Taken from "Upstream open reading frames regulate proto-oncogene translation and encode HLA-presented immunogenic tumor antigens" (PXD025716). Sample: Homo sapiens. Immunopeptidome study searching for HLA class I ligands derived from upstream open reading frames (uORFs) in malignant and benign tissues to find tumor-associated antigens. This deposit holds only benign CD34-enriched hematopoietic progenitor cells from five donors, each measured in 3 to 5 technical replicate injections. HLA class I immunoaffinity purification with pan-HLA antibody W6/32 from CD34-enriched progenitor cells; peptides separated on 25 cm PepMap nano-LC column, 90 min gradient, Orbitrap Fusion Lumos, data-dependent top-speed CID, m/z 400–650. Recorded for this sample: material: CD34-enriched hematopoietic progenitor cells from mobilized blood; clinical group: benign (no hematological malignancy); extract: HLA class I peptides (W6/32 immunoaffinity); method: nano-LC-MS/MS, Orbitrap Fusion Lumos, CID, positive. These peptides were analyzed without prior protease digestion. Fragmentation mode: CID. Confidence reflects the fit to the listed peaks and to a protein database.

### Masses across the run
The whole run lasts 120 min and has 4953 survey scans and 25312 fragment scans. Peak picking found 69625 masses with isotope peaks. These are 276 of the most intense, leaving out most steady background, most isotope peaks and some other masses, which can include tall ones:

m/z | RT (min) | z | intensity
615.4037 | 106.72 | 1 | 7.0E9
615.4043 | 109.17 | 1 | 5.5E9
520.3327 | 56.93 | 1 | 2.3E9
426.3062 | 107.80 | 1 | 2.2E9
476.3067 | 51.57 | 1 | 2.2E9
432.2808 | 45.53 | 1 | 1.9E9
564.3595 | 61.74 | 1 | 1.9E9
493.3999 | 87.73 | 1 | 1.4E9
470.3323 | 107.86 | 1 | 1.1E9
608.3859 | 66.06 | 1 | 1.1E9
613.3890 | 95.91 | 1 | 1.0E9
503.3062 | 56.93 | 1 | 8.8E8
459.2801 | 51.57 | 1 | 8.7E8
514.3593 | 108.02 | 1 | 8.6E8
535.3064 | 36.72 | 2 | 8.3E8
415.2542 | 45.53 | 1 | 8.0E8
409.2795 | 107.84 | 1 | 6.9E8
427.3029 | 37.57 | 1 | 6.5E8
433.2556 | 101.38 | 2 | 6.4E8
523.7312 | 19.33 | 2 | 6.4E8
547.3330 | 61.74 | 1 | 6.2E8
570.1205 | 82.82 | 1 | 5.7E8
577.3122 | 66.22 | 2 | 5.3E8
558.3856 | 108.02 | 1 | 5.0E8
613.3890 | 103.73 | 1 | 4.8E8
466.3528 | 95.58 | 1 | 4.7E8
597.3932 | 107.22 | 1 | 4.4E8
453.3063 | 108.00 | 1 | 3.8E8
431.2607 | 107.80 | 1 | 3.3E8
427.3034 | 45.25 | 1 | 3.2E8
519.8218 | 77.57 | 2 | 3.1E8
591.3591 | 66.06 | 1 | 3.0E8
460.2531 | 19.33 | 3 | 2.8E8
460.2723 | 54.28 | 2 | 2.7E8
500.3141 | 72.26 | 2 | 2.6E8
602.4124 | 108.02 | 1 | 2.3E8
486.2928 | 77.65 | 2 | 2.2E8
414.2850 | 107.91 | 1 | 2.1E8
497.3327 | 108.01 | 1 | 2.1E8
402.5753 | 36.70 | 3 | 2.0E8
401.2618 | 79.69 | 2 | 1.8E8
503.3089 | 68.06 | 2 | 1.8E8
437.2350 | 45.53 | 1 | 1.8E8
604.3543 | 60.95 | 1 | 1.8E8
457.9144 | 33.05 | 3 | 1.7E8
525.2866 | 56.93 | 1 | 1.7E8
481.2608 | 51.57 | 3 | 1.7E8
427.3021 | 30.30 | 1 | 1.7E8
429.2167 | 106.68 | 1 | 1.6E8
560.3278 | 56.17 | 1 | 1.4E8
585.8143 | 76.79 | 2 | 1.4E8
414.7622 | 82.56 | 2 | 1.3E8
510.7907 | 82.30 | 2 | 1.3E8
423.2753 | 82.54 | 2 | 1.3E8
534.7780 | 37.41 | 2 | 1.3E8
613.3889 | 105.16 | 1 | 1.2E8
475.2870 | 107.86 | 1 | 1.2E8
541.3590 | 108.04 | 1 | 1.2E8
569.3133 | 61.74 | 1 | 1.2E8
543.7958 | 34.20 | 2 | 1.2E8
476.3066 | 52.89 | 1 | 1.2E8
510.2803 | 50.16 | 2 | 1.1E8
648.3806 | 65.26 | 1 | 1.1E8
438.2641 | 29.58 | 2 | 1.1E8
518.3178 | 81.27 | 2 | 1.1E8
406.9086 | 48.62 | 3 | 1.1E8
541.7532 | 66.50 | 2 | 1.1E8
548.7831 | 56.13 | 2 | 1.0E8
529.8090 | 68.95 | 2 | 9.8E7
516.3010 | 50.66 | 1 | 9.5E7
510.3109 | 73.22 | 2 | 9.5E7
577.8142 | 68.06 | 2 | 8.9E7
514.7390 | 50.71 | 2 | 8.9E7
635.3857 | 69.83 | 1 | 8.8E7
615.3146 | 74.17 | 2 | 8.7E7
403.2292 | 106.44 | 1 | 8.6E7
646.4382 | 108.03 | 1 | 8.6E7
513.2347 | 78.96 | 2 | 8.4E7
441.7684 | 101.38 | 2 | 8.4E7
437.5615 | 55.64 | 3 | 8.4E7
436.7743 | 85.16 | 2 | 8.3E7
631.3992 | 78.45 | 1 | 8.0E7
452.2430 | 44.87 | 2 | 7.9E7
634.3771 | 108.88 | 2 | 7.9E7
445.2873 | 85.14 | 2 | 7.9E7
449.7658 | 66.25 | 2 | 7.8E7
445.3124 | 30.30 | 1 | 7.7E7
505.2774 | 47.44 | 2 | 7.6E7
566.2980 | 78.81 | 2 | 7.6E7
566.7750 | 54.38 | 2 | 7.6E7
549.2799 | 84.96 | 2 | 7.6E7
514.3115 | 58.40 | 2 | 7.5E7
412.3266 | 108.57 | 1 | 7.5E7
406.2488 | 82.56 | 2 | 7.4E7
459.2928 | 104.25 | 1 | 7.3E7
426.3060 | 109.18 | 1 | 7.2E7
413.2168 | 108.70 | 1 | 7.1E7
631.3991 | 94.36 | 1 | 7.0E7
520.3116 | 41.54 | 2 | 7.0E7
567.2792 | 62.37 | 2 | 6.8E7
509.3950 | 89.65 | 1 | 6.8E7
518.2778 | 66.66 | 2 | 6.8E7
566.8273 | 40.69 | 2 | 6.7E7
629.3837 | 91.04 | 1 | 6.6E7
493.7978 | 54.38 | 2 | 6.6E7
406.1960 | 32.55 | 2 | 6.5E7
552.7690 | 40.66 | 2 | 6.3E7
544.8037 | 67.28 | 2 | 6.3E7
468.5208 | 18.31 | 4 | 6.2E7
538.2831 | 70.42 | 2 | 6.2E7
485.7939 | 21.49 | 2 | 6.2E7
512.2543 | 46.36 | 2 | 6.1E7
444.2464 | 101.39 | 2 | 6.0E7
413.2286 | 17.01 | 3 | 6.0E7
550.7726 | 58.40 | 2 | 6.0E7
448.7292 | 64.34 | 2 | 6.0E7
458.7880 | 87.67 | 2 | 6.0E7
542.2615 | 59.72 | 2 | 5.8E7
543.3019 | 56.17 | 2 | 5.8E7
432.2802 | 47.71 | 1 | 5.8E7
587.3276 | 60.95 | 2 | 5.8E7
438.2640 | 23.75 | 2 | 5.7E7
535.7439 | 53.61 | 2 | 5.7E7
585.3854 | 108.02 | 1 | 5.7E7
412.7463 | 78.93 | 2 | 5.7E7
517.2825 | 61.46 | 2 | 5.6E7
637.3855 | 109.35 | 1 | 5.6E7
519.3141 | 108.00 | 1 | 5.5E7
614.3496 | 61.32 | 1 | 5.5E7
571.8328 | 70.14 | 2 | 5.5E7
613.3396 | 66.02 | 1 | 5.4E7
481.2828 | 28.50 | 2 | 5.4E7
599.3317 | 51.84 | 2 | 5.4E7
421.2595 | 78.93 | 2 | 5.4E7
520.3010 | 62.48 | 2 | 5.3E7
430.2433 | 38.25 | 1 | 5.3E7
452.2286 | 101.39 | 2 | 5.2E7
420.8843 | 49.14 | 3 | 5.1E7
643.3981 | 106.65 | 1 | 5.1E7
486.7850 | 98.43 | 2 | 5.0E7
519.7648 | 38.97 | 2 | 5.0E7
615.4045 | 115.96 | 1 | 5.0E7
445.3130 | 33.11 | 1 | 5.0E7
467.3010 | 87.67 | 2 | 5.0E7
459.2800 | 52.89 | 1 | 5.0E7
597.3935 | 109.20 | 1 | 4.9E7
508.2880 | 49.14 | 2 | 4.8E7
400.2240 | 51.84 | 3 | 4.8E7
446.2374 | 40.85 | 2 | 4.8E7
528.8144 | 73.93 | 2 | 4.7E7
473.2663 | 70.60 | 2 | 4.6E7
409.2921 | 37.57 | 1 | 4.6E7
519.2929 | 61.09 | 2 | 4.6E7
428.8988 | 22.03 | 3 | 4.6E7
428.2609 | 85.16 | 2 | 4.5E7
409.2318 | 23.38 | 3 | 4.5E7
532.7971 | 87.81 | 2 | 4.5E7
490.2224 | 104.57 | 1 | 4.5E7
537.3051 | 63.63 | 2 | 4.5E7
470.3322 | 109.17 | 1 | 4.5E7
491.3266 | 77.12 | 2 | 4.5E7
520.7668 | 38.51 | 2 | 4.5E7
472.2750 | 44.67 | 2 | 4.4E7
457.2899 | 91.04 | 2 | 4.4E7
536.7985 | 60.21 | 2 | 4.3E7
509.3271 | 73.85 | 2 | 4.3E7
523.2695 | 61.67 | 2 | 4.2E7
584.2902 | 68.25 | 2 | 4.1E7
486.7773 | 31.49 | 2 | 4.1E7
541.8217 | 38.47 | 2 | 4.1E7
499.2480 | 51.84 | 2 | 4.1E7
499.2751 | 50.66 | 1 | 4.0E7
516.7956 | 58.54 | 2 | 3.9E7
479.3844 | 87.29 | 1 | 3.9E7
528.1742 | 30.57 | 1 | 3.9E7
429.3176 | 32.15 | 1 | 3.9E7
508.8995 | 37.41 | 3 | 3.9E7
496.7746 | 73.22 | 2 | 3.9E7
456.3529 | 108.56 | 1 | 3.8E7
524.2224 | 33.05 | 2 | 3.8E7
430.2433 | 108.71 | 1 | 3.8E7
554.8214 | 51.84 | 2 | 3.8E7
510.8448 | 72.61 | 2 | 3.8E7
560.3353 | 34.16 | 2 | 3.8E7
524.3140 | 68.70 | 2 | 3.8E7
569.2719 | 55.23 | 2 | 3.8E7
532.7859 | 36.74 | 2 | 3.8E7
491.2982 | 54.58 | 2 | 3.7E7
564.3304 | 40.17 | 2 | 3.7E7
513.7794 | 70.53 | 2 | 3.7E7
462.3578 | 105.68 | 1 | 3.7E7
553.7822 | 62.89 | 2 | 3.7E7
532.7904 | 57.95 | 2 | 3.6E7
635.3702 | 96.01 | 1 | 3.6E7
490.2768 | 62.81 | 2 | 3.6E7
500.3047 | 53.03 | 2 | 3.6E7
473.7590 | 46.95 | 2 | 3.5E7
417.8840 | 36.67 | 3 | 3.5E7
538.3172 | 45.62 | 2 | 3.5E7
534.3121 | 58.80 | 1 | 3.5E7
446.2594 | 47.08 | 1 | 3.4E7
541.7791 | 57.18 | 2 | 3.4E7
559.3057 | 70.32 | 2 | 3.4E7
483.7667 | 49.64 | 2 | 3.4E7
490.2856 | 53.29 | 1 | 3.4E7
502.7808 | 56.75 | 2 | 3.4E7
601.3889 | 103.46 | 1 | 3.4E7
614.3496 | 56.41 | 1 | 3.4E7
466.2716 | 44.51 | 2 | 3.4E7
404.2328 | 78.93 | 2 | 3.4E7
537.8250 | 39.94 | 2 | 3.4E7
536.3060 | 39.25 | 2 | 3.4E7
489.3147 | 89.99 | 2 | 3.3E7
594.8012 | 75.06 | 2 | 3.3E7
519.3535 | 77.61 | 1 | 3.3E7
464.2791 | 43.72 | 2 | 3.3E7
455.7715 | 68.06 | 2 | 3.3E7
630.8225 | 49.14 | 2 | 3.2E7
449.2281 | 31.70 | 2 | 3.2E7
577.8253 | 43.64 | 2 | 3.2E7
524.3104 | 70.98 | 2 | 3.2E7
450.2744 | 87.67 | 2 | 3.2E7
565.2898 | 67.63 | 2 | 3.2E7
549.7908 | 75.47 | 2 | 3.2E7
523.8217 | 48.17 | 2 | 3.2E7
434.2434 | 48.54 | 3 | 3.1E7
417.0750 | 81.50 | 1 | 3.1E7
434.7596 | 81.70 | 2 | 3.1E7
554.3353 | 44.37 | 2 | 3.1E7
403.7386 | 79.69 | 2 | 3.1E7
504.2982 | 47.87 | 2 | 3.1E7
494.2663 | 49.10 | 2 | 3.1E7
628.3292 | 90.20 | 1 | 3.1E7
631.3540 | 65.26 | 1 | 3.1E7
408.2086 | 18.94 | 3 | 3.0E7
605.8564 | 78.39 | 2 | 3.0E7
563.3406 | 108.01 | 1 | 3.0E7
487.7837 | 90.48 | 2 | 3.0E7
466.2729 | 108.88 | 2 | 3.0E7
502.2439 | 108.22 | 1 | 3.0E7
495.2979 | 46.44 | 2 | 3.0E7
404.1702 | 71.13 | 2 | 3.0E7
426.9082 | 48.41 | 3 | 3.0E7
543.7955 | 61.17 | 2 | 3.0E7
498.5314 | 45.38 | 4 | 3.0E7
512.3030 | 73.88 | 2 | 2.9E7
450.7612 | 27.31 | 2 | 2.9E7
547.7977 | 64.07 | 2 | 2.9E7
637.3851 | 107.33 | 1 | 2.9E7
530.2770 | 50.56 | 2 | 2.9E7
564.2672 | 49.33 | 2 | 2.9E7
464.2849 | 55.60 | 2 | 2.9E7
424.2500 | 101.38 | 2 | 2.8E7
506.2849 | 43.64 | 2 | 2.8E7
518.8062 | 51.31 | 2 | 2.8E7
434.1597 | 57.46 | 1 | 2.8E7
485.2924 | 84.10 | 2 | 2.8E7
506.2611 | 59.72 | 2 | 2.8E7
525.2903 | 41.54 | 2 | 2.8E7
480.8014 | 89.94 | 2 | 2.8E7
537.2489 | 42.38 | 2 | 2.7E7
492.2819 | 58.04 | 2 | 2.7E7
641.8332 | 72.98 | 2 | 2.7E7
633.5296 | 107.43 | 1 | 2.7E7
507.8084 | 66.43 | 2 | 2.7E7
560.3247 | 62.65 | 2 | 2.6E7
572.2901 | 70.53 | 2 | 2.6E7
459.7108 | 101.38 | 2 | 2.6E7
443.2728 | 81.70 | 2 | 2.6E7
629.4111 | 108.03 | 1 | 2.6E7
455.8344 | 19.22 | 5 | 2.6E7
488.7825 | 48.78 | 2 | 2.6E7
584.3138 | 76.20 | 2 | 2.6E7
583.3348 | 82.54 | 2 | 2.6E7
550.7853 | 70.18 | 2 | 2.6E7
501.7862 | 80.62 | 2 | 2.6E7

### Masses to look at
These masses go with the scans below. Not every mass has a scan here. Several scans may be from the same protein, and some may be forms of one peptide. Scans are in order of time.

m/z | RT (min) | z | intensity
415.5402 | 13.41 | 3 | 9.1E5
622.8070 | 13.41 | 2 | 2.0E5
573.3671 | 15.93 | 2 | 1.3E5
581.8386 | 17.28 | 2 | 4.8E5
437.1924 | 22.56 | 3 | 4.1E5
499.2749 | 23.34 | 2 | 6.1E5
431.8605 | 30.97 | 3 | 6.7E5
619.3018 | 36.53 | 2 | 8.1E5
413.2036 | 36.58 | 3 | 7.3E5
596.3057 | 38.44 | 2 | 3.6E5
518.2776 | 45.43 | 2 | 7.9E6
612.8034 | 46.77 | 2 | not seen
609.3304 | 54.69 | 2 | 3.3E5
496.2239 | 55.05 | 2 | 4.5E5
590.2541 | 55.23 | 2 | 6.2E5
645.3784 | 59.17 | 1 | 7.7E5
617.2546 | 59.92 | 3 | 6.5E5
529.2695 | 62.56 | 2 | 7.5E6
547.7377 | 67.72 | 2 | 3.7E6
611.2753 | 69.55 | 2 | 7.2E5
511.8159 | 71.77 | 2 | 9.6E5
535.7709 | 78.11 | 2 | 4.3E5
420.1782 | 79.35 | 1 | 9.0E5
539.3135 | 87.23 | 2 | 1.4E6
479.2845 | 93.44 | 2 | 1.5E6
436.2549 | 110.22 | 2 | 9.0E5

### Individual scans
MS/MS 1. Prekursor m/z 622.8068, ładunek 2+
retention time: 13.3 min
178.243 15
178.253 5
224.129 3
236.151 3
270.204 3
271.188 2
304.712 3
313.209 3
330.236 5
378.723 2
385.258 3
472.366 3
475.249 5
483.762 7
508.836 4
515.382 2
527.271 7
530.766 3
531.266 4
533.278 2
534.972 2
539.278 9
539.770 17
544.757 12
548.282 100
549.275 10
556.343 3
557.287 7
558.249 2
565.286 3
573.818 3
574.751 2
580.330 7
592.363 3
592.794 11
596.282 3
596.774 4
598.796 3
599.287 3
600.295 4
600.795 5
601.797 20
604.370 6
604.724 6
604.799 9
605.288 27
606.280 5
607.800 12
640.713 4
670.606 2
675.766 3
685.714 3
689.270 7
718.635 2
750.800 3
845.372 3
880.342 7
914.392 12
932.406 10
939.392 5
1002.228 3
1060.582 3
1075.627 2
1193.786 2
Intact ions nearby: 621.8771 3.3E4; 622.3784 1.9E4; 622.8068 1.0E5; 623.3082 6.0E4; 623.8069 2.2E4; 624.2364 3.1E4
Interpretation: RRSRHSWEM (secure)
Interpreted peaks:
- y5, 689.27
- y6, 845.37
- y7, 932.41
- y8++, 544.76
- b2, 313.21
- b4, 556.34
- b7++, 483.76
- b8++, 548.28
- y7-H2O, 914.39
- b7-NH3++, 475.25
- b8-H2O++, 539.28
- b8-NH3++, 539.77

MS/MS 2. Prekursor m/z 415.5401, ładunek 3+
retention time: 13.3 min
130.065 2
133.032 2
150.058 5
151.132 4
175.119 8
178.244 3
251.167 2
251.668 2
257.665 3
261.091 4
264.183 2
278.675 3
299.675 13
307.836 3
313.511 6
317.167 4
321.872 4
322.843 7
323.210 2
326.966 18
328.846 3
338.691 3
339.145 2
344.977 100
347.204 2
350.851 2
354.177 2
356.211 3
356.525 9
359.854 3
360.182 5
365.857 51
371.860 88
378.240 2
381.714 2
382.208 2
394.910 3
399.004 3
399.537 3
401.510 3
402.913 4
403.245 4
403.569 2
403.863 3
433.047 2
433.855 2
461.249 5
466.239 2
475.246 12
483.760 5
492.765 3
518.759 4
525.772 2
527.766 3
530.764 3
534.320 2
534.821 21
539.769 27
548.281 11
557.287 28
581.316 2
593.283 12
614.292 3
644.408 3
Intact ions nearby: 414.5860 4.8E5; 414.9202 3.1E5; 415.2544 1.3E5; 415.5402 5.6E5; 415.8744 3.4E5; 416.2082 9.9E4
Interpretation: RRSRHSWEM (probable)
Interpreted peaks:
- y1, 150.06
- b4++, 278.68
- b5++, 347.20
- b7++, 483.76
- b8++, 548.28
- y2-H2O, 261.09
- b5-NH3++, 338.69
- b6-H2O++, 381.71
- b6-NH3++, 382.21
- b7-NH3++, 475.25
- b8-NH3++, 539.77

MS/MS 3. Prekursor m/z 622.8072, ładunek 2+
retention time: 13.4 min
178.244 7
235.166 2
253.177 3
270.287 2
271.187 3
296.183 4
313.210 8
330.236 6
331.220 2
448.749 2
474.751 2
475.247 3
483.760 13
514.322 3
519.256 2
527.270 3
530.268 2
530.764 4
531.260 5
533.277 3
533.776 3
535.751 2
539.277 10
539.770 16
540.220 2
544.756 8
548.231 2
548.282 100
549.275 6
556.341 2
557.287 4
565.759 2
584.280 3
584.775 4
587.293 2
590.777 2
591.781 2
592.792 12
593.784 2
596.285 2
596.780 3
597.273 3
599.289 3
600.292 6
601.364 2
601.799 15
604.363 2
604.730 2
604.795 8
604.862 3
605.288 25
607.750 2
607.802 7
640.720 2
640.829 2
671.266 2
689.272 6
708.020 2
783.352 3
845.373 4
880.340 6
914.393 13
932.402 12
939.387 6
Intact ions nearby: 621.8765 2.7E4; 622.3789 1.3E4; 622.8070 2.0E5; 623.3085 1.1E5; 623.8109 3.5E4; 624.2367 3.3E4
Same precursor as scan 1 and at about the same time. The peaks in common include scan 1's b2, b4, b7++, b8++, y5, y6, y7 and y8++.
Interpretation: RRSRHSWEM (secure)
Interpreted peaks:
- y5, 689.27
- y6, 845.37
- y7, 932.40
- y8++, 544.76
- b2, 313.21
- b4, 556.34
- b7++, 483.76
- b8++, 548.28
- y5-H2O, 671.27
- y7-H2O, 914.39
- y8-H2O++, 535.75
- b2-NH3, 296.18
- b7-H2O++, 474.75
- b7-NH3++, 475.25
- b8-H2O++, 539.28
- b8-NH3++, 539.77
- int(HSWE), 540.22

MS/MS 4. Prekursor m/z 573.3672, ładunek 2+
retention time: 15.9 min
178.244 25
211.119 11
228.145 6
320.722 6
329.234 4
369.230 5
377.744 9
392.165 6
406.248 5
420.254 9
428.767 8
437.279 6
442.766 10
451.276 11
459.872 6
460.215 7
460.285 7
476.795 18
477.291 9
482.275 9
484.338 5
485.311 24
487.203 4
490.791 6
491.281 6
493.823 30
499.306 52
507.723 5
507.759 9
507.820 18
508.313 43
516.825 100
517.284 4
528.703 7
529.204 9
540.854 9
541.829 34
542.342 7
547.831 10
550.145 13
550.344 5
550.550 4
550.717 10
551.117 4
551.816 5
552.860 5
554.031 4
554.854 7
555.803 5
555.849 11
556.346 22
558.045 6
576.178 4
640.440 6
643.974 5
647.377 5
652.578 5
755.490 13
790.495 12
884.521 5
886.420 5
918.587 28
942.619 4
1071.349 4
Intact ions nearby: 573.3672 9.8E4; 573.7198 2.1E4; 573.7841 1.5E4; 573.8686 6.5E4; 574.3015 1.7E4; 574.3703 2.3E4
Interpretation: ARKKRNFIL (secure)
Interpreted peaks:
- y6, 790.50
- y7, 918.59
- b2, 228.15
- b4, 484.34
- b5, 640.44
- b5++, 320.72
- b6++, 377.74
- b7++, 451.28
- b8++, 507.82
- b2-NH3, 211.12
- b6-NH3++, 369.23
- b7-NH3, 884.52
- b7-NH3++, 442.77
- b8-NH3++, 499.31

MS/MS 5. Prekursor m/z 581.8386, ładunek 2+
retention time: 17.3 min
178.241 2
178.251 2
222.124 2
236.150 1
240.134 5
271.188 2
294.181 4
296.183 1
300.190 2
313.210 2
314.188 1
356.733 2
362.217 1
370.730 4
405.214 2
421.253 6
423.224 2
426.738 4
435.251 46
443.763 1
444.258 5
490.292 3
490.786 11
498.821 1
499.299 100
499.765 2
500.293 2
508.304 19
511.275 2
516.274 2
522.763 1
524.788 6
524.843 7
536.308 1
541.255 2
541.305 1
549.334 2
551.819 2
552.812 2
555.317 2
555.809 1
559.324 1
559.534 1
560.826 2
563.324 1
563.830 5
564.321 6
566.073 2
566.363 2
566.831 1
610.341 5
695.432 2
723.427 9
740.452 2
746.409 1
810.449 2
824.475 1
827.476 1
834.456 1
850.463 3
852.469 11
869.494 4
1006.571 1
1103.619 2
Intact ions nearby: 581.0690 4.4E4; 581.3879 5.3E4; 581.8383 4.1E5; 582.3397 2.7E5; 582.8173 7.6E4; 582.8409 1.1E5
Interpretation: RRSQVIEKF (secure)
Interpreted peaks:
- y2, 294.18
- y3, 423.22
- y4, 536.31
- y7, 850.46
- y8, 1006.57
- b2, 313.21
- b5++, 314.19
- b6, 740.45
- b6++, 370.73
- b7, 869.49
- b7++, 435.25
- b8++, 499.30
- y3-H2O, 405.21
- y6-NH3, 746.41
- b2-NH3, 296.18
- b4-NH3, 511.28
- b5-NH3, 610.34
- b6-NH3, 723.43
- b6-NH3++, 362.22
- b7-NH3, 852.47
- b7-NH3++, 426.74
- b8-H2O++, 490.29
- b8-NH3++, 490.79

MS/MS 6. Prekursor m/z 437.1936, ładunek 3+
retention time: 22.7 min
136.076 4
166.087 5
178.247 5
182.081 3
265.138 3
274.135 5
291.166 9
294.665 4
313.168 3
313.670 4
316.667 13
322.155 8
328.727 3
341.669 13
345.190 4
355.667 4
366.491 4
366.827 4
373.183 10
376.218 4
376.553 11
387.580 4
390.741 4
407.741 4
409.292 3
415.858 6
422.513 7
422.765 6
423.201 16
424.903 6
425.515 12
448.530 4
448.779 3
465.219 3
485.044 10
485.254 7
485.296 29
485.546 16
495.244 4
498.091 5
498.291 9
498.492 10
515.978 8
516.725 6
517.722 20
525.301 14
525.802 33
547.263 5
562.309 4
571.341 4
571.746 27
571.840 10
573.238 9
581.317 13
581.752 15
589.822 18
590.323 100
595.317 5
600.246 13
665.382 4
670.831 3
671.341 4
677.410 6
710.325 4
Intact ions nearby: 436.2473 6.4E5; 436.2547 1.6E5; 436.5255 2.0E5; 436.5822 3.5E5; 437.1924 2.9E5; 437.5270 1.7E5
Interpretation: FQRDYYDRM[Oxidation] (probable)
Interpreted peaks:
- y2, 322.16
- y4, 600.25
- y7++, 517.72
- y8++, 581.75
- b4, 547.26
- b4++, 274.14
- b5, 710.33
- b5++, 355.67
- y3-CH4SO, 373.18
- y8-NH3++, 573.24
- parent-CH4SO+++, 415.86
- imm Y, 136.08

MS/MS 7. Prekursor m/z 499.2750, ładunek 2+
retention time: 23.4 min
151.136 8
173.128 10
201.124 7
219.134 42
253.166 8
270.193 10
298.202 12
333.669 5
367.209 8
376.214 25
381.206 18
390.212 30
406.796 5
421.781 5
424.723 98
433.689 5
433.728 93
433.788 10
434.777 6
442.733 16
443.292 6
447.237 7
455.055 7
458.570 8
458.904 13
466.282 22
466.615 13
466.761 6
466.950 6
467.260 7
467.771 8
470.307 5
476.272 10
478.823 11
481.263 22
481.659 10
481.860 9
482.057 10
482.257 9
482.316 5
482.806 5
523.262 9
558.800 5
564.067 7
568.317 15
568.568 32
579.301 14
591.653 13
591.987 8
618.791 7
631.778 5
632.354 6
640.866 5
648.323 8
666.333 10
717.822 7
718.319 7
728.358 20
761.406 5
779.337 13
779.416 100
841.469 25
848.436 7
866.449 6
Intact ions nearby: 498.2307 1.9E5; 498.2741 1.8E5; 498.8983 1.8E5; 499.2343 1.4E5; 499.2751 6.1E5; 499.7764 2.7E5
Interpretation: IRHGDSISI (secure)
Interpreted peaks:
- y2, 219.13
- y7, 728.36
- y8++, 442.73
- b2, 270.19
- b5, 579.30
- b6, 666.33
- b6++, 333.67
- b7, 779.42
- b7++, 390.21
- b8, 866.45
- b8++, 433.73
- y2-H2O, 201.12
- b2-NH3, 253.17
- b6-H2O, 648.32
- b7-H2O, 761.41
- b7-H2O++, 381.21
- b8-H2O, 848.44
- b8-H2O++, 424.72

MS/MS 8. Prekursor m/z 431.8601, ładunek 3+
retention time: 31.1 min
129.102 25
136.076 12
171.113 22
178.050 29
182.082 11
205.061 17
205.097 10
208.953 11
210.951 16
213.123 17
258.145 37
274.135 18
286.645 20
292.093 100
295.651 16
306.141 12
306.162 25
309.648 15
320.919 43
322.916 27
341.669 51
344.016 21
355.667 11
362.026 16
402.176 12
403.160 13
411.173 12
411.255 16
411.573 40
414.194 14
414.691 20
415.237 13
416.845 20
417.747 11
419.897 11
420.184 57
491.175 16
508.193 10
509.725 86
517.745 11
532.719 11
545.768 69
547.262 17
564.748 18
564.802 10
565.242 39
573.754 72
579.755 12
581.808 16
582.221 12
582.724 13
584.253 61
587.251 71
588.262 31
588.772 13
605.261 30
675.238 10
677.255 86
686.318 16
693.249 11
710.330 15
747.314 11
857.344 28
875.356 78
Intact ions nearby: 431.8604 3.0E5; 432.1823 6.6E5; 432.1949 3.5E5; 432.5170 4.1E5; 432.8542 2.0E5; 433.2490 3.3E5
Compared with scan 6, the neutral mass is about 16.00 Da lighter. The peaks in common include that scan's b4, b4++, b5 and b5++. Shifted by that mass, divided by the ion's charge: scan 6's y2 to 306.16, y4 to 584.25, y7++ to 509.73, y8++ to 573.75.
Interpretation: FQRDYYDRM (secure)
Interpreted peaks:
- y2, 306.16
- y4, 584.25
- y5, 747.31
- y7++, 509.73
- y8++, 573.75
- b4, 547.26
- b4++, 274.14
- b5, 710.33
- b5++, 355.67
- y8-H2O++, 564.75
- y8-NH3++, 565.24
- imm Y, 136.08

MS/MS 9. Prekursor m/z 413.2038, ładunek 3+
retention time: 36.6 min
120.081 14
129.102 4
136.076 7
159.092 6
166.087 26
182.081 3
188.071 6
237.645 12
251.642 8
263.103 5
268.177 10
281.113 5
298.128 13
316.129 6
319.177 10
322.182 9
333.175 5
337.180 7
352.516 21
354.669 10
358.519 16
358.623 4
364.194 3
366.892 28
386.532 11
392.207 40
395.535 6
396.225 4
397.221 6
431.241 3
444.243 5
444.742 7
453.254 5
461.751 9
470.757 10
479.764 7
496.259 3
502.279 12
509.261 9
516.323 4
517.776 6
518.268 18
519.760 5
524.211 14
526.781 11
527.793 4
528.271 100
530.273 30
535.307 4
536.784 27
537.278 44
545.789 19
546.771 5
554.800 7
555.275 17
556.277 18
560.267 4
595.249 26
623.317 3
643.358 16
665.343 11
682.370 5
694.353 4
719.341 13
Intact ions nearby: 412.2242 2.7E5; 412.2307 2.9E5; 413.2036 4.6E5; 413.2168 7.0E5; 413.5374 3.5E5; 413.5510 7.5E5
Interpretation: HEQEAILHNF (probable)
Interpreted peaks:
- y1, 166.09
- y4, 530.27
- y5, 643.36
- y5++, 322.18
- b4, 524.21
- b5, 595.25
- b5++, 298.13
- b6++, 354.67
- y2-NH3, 263.10
- imm F, 120.08

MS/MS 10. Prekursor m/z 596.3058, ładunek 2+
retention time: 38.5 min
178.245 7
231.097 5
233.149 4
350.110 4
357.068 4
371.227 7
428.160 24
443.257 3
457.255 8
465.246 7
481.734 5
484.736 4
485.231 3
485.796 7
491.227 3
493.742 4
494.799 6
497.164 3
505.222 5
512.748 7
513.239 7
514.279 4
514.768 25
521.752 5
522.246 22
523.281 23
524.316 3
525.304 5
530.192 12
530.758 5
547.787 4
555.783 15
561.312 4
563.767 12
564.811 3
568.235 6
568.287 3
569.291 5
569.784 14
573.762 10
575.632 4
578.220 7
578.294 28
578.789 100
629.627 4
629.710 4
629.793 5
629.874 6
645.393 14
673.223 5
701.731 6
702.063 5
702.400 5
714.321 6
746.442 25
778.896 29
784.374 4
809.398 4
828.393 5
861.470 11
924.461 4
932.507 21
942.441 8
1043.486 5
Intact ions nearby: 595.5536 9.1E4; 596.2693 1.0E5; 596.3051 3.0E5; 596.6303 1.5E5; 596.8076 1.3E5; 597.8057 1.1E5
Interpretation: QMADTGKLNTL (secure)
Interpreted peaks:
- y2, 233.15
- y6, 645.39
- y7, 746.44
- y8, 861.47
- y9, 932.51
- b10++, 530.76
- b4-H2O, 428.16
- b5-NH3, 530.19
- b7-H2O, 714.32
- b8-NH3, 828.39
- b9-NH3, 942.44
- b10-NH3, 1043.49
- b10-H2O++, 521.75
- b10-NH3++, 522.25

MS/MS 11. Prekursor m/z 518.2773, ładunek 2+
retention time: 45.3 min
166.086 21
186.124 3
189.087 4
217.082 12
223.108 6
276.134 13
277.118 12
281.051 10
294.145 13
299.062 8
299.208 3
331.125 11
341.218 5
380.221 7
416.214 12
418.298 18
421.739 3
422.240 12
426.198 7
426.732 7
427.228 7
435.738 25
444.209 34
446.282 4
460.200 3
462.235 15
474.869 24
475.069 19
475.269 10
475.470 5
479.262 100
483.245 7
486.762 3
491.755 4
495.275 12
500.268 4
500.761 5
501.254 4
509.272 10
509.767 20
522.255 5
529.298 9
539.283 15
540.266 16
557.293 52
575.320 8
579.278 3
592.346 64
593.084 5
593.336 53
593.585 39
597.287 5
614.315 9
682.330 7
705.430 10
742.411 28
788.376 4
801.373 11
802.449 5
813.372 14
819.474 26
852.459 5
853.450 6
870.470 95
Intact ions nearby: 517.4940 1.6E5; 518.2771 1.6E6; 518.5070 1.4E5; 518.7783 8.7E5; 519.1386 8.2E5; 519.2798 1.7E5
Interpretation: SENLLGKQF (secure)
Interpreted peaks:
- y1, 166.09
- y2, 294.15
- y3, 422.24
- y4, 479.26
- y5, 592.35
- y6, 705.43
- y7, 819.47
- b2, 217.08
- b3, 331.13
- b4, 444.21
- b5, 557.29
- b6, 614.32
- b7, 742.41
- b8, 870.47
- b8++, 435.74
- y2-H2O, 276.13
- y2-NH3, 277.12
- y4-NH3, 462.24
- y5-NH3, 575.32
- y7-NH3, 802.45
- b4-H2O, 426.20
- b5-H2O, 539.28
- b5-NH3, 540.27
- b6-NH3, 597.29
- b8-H2O, 852.46
- b8-NH3, 853.45
- b8-H2O++, 426.73
- b8-NH3++, 427.23
- a2, 189.09
- a4, 416.21
- a5, 529.30
- parent-H2O++, 509.27
- parent-NH3++, 509.77
- int(GK), 186.12
- int(LGK), 299.21
- int(NLL), 341.22

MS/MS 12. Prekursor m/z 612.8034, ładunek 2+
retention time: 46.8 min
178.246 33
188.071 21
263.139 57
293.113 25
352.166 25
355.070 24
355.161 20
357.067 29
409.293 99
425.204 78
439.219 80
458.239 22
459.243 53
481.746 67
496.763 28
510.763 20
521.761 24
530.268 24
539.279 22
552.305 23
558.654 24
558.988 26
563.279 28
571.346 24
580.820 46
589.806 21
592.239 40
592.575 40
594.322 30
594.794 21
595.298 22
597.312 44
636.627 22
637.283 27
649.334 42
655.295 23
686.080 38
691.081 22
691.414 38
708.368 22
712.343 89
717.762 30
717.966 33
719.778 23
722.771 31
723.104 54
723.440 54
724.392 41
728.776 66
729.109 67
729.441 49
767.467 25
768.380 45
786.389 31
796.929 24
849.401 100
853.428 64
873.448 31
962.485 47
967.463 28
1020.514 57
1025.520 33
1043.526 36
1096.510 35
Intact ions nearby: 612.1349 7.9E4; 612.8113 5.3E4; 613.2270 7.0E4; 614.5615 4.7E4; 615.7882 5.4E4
Interpretation: EEIETAIKEY (probable)
Interpreted peaks:
- y3, 439.22
- y4, 552.31
- y6, 724.39
- y7, 853.43
- b7, 786.39
- b9, 1043.53
- y2-H2O, 293.11
- y9-H2O++, 539.28
- b6-H2O, 655.30
- b7-H2O, 768.38
- b9-H2O, 1025.52

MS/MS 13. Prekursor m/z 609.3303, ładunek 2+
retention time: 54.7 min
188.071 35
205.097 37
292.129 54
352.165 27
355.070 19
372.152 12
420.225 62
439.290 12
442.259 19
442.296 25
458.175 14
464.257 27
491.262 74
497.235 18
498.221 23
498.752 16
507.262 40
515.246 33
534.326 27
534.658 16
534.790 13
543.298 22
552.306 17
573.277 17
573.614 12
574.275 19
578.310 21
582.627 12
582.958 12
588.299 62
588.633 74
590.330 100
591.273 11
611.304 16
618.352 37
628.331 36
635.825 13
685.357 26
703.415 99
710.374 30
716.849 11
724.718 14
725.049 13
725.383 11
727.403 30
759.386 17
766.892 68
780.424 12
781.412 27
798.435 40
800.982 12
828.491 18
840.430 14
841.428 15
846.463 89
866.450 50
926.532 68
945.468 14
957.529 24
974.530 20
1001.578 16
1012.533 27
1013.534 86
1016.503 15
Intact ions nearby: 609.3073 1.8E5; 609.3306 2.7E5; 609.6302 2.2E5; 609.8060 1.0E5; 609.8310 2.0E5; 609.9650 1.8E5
Interpretation: SEANLIVAKSW (secure)
Interpreted peaks:
- y1, 205.10
- y2, 292.13
- y3, 420.23
- y4, 491.26
- y5, 590.33
- y6, 703.42
- y9, 1001.58
- b5, 515.25
- b6, 628.33
- b7, 727.40
- b8, 798.44
- b9, 926.53
- b5-H2O, 497.24
- b5-NH3, 498.22
- b6-NH3, 611.30
- b7-NH3, 710.37
- b8-H2O, 780.42
- b8-NH3, 781.41

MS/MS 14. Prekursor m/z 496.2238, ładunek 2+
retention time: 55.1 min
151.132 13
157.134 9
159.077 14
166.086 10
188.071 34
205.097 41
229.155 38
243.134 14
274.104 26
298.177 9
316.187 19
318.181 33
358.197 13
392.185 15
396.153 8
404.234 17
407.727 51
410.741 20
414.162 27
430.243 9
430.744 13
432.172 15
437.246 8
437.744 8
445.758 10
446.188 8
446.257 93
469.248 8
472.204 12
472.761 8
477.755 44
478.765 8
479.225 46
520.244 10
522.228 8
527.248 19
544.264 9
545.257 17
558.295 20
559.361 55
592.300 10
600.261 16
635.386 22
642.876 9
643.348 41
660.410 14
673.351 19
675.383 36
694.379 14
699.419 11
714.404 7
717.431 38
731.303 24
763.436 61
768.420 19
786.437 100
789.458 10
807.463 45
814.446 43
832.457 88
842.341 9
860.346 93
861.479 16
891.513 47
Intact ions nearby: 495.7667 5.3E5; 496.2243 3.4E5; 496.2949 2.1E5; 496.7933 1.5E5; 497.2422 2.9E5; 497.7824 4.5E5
Interpretation: ALDGDQMEL (probable)
Interpreted peaks:
- y3, 392.19
- y4, 520.24
- b5, 472.20
- b6, 600.26
- b7, 731.30
- b8, 860.35
- y2-H2O, 243.13
- b8-H2O, 842.34
- a2, 157.13

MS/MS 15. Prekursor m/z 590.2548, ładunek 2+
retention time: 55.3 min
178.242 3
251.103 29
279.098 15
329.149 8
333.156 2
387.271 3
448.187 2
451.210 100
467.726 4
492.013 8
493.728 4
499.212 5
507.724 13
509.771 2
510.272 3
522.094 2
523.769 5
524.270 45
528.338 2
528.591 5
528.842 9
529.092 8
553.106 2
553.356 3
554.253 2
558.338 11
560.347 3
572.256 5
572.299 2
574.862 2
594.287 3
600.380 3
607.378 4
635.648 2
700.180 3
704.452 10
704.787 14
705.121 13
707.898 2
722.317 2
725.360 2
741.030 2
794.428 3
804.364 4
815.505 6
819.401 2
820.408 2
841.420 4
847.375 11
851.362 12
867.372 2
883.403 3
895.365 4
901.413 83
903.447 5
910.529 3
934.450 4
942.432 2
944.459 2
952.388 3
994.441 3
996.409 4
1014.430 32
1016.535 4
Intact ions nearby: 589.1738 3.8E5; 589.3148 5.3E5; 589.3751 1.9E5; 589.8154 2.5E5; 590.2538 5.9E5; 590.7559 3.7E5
Interpretation: DYPSKMEYF (secure)
Interpreted peaks:
- y2, 329.15
- y6, 804.36
- y7, 901.41
- y7++, 451.21
- b2, 279.10
- b6, 722.32
- b7, 851.36
- b8, 1014.43
- b8++, 507.72
- y7-H2O, 883.40
- b8-H2O, 996.41
- a2, 251.10

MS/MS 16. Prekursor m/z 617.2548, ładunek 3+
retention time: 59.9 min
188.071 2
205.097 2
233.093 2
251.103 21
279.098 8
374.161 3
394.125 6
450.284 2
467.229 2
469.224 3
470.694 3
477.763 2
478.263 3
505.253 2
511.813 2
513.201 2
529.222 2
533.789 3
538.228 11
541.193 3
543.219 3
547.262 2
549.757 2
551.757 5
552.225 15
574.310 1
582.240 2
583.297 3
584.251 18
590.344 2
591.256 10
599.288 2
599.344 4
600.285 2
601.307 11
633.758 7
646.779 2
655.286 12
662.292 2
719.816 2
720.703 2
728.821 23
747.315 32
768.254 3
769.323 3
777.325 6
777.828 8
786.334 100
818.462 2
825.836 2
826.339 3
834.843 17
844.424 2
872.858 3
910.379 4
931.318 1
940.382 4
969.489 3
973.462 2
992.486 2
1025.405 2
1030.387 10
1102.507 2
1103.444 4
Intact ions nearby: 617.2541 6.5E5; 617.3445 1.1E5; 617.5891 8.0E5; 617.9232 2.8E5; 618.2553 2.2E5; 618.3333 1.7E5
Relative to scan 8, this peptide measures about 556.18 Da heavier. Shifted by that mass, divided by the ion's charge: that scan's b4 to 1103.44 (b8 here), b4++ to 552.23 (b8++ here), b5++ to 633.76 (b9++ here).
Interpretation: DYDFQRDYYDRMY (secure)
Interpreted peaks:
- y3, 469.22
- y4, 584.25
- y5, 747.32
- y5++, 374.16
- y6, 910.38
- y7, 1025.41
- y7++, 513.20
- y8++, 591.26
- y9++, 655.29
- y10++, 728.82
- y11++, 786.33
- b2, 279.10
- b3, 394.13
- b4, 541.19
- b7, 940.38
- b7++, 470.69
- b8, 1103.44
- b8++, 552.23
- b9++, 633.76
- b11++, 769.32
- b12++, 834.84
- y9-NH3++, 646.78
- y10-H2O++, 719.82
- y11-H2O++, 777.33
- y11-NH3++, 777.83
- b8-H2O++, 543.22
- b12-H2O++, 825.84
- a2, 251.10
- int(DFQR), 547.26
- b12-H2O++ iso1, 826.34

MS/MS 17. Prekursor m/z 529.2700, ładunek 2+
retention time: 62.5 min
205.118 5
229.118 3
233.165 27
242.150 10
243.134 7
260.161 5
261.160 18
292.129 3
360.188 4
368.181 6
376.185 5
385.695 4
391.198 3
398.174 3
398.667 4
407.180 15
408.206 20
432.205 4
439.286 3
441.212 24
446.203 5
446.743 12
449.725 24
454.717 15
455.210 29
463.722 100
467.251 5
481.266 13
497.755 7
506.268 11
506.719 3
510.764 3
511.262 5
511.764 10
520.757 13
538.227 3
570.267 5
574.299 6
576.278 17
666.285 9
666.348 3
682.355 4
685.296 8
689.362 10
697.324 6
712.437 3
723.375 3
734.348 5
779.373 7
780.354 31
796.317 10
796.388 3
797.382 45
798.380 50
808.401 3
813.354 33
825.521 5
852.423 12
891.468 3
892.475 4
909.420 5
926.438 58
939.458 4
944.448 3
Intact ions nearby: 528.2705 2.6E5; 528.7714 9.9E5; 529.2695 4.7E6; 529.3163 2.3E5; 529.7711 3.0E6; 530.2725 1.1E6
Interpretation: FLDGHDLQL (secure)
Interpreted peaks:
- y2, 260.16
- y6, 682.36
- y7, 797.38
- b2, 261.16
- b3, 376.19
- b5, 570.27
- b6, 685.30
- b7, 798.38
- b8, 926.44
- b8++, 463.72
- y2-H2O, 242.15
- y2-NH3, 243.13
- y7-H2O, 779.37
- b8-H2O++, 454.72
- b8-NH3++, 455.21
- a2, 233.17
- parent-NH3++, 520.76
- int(LD), 229.12

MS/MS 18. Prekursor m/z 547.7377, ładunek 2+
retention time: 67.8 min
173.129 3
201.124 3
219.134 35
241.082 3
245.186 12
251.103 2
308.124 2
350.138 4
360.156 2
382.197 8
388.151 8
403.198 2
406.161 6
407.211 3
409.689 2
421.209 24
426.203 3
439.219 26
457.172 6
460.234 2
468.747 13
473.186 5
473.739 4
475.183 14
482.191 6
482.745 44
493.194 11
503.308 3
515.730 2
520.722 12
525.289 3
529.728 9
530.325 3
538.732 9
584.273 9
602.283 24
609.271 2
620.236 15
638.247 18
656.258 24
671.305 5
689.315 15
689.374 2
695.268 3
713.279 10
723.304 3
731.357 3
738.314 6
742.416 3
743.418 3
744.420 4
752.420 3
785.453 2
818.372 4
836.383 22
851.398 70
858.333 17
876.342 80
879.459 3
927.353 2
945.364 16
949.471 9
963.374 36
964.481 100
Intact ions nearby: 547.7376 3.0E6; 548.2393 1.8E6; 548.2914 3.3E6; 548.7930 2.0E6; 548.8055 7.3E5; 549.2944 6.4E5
Interpretation: EEFSYGYSL (secure)
Interpreted peaks:
- y2, 219.13
- y3, 382.20
- y4, 439.22
- y5, 602.28
- y6, 689.32
- y7, 836.38
- b3, 406.16
- b4, 493.19
- b5, 656.26
- b6, 713.28
- b7, 876.34
- b8, 963.37
- y2-H2O, 201.12
- y4-H2O, 421.21
- y5-H2O, 584.27
- y6-H2O, 671.31
- y7-H2O, 818.37
- b2-H2O, 241.08
- b3-H2O, 388.15
- b4-H2O, 475.18
- b5-H2O, 638.25
- b6-H2O, 695.27
- b7-H2O, 858.33
- b8-H2O, 945.36
- parent-H2O++, 538.73
- int(SY), 251.10
- int(SYG), 308.12
Likely co-fragmented peptide: KMFSDEILL, 2+, precursor 548.29. Ions: y2 245.19, b3 407.21, b5 609.27, y6 689.37, b6 738.31, b7 851.40, b8 964.48

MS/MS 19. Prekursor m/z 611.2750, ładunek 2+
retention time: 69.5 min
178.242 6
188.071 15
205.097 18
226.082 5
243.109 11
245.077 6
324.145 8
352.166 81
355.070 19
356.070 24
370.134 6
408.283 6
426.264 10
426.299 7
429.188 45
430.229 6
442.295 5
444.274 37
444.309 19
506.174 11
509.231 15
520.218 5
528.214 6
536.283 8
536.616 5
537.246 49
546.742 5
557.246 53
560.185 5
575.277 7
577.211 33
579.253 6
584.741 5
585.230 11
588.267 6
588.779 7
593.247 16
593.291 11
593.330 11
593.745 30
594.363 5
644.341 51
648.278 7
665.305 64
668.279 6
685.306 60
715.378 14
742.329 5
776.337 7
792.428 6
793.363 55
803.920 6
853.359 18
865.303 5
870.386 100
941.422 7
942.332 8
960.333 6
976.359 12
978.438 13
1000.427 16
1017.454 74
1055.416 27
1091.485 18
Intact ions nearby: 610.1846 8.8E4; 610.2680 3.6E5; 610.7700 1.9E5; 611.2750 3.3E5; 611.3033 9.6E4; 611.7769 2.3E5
Interpretation: NQWQQGQFW (secure)
Interpreted peaks:
- y1, 205.10
- y2, 352.17
- y4, 537.25
- y5, 665.31
- y6, 793.36
- b2, 243.11
- b3, 429.19
- b4, 557.25
- b5, 685.31
- b6, 742.33
- b7, 870.39
- b8, 1017.45
- y4-NH3, 520.22
- y5-NH3, 648.28
- y6-NH3, 776.34
- b2-NH3, 226.08
- b5-NH3, 668.28
- b7-NH3, 853.36
- b8-NH3, 1000.43

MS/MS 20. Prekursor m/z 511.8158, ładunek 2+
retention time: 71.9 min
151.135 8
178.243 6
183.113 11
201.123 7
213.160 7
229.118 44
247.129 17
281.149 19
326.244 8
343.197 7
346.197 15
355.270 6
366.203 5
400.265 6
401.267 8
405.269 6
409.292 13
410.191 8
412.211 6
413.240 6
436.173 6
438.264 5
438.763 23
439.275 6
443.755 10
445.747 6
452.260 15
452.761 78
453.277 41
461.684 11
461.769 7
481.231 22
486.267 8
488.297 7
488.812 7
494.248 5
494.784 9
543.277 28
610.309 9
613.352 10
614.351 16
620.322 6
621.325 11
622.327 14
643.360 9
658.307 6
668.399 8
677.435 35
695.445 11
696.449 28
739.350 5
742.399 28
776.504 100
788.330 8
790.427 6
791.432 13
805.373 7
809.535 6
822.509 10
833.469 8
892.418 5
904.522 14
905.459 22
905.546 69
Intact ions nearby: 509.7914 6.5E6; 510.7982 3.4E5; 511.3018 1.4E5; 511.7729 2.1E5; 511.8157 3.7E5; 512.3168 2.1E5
Interpretation: SIIHILVEV (secure)
Interpreted peaks:
- y2, 247.13
- y3, 346.20
- y7, 822.51
- b2, 201.12
- b6, 677.44
- b7, 776.50
- b8, 905.55
- b8++, 453.28
- y2-H2O, 229.12
- b2-H2O, 183.11
- int(ILV), 326.24
Likely co-fragmented peptide: ALVESLEYV, 2+, precursor 511.77. Ions: y2 281.15, y3 410.19, b4 413.24, y5 610.31, b6 613.35, y6 739.35, b7 742.40, b8 905.46

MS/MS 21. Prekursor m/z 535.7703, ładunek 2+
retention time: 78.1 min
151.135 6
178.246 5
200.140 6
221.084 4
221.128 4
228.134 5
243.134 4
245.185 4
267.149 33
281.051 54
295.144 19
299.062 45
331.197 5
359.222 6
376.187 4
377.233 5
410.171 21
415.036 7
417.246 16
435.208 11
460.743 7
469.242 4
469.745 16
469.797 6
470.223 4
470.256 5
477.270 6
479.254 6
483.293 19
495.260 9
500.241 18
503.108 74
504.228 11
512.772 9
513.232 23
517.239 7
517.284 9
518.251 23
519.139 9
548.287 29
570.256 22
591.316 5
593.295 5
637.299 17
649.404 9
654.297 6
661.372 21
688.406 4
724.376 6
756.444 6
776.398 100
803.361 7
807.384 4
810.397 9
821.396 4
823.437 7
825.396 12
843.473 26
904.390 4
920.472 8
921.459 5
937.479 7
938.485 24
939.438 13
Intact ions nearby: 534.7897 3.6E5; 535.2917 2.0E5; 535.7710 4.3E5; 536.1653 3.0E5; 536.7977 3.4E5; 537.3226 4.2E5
Interpretation: FFDLMREI (secure)
Interpreted peaks:
- y3, 417.25
- y4, 548.29
- y5, 661.37
- y6, 776.40
- b2, 295.14
- b3, 410.17
- b5, 654.30
- b6, 810.40
- b7, 939.44
- b7++, 470.22
- y2-H2O, 243.13
- a2, 267.15
- int(FDL), 376.19

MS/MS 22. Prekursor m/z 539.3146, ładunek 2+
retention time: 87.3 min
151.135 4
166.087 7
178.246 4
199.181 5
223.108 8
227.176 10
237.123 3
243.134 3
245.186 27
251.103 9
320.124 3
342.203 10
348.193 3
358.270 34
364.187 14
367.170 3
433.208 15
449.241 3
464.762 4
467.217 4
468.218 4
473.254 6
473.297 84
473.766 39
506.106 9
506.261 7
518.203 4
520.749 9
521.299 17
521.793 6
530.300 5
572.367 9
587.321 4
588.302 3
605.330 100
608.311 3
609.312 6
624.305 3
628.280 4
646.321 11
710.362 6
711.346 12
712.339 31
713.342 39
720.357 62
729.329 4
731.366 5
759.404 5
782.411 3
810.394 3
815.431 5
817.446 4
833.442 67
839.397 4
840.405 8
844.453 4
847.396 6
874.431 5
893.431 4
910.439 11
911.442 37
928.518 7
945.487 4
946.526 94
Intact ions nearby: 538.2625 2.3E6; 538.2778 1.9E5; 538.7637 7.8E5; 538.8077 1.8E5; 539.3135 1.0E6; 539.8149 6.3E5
Interpretation: YLTQVDILL (favoured) or AFTSVVDLII (outside chance) or YLSQLDLII (outside chance)
Interpreted peaks (first sequence):
- y2, 245.19
- y3, 358.27
- y4, 473.30
- y5, 572.37
- b4, 506.26
- b5, 605.33
- b6, 720.36
- b7, 833.44
- b8, 946.53
- y2-H2O, 227.18
- b5-H2O, 587.32
- b5-NH3, 588.30
- b7-H2O, 815.43
- b8-H2O, 928.52
- int(DIL), 342.20

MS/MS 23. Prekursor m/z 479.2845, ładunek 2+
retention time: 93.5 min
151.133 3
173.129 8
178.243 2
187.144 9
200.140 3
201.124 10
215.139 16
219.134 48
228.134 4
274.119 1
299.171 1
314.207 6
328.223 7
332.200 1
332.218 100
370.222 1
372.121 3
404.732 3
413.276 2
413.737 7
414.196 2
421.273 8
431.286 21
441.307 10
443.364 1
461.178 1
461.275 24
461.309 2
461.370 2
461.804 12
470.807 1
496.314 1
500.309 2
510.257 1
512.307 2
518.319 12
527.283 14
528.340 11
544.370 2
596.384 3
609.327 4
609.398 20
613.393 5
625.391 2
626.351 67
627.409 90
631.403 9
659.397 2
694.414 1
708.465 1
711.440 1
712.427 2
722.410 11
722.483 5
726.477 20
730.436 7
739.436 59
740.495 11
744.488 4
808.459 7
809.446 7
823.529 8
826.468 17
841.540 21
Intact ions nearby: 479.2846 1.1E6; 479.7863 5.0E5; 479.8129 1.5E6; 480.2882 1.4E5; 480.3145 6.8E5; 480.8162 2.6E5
Interpretation: NLADLVISI (secure)
Interpreted peaks:
- y2, 219.13
- y3, 332.22
- y4, 431.29
- y5, 544.37
- y6, 659.40
- y7, 730.44
- b2, 228.13
- b3, 299.17
- b4, 414.20
- b5, 527.28
- b6, 626.35
- b7, 739.44
- b8, 826.47
- y2-H2O, 201.12
- y3-H2O, 314.21
- y4-H2O, 413.28
- y7-H2O, 712.43
- b5-NH3, 510.26
- b6-NH3, 609.33
- b7-NH3, 722.41
- b8-H2O, 808.46
- b8-NH3, 809.45
- a2, 200.14
- a7, 711.44
Likely co-fragmented peptide: TLILSVLTV, 2+, precursor 479.81. Ions: b2 215.14, b3 328.22, b4 441.31, y5 518.32, b5 528.34, b6 627.41, y6 631.40, b7 740.50, y7 744.49, b8 841.54

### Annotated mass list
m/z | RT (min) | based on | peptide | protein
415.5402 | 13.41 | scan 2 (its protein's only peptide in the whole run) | RRSRHSWEM | KLRK1 (rests on one peptide)
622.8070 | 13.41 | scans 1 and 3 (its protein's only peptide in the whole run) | RRSRHSWEM | KLRK1 (rests on one peptide)
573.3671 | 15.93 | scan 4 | ARKKRNFIL | HNRNPU
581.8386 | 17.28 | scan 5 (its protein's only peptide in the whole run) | RRSQVIEKF | MPRIP (rests on one peptide)
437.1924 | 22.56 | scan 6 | FQRDYYDRM[Oxidation] | HNRNPC
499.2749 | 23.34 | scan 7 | IRHGDSISI | NADK
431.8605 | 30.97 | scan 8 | FQRDYYDRM | HNRNPC
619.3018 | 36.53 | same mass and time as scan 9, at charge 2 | HEQEAILHNF | MKI67
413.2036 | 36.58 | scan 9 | HEQEAILHNF | MKI67
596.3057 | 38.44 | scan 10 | QMADTGKLNTL | HNRNPU
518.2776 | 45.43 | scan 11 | SENLLGKQF | MKI67
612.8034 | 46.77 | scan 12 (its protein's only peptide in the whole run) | EEIETAIKEY | FEZ2 (rests on one peptide)
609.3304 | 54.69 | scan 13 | SEANLIVAKSW | MKI67
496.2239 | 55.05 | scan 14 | ALDGDQMEL | HNRNPU
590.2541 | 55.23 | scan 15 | DYPSKMEYF | TUT7
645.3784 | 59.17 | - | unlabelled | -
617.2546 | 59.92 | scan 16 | DYDFQRDYYDRMY | HNRNPC
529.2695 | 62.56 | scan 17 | FLDGHDLQL | MRTFA
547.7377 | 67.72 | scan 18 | EEFSYGYSL | HNRNPU
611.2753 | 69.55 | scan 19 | NQWQQGQFW | HNRNPU
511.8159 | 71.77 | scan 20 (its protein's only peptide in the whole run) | SIIHILVEV | MPL (rests on one peptide)
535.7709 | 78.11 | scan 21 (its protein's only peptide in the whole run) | FFDLMREI | RALA (or a close relative) (rests on one peptide)
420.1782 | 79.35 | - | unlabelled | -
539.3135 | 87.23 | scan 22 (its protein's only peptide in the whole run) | YLTQVDILL (uncertain) | HJURP, if the peptide is right (rests on one peptide)
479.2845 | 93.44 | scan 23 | NLADLVISI | TUT7
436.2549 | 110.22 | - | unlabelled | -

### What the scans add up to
- Scans 4, 10, 14, 18 and 19: 5 peptides of Heterogeneous nuclear ribonucleoprotein U (HNRNPU, Q00839). These scans cover residues 98-106, 375-383, 545-555, 571-579 and 803-811 of its 825 residues.
- Scans 6, 8 and 16: 2 peptides of Heterogeneous nuclear ribonucleoproteins C1/C2 (HNRNPC, P07910). These scans cover residues 125-137 of its 306 residues.
- Scans 9, 11 and 13: 3 peptides of Proliferation marker protein Ki-67 (MKI67, P46013). These scans cover residues 54-63, 651-661 and 780-788 of its 3256 residues.
- Scans 15 and 23: 2 peptides of Terminal uridylyltransferase 7 (TUT7, Q5VYS8). These scans cover residues 567-575 and 1321-1329 of its 1495 residues.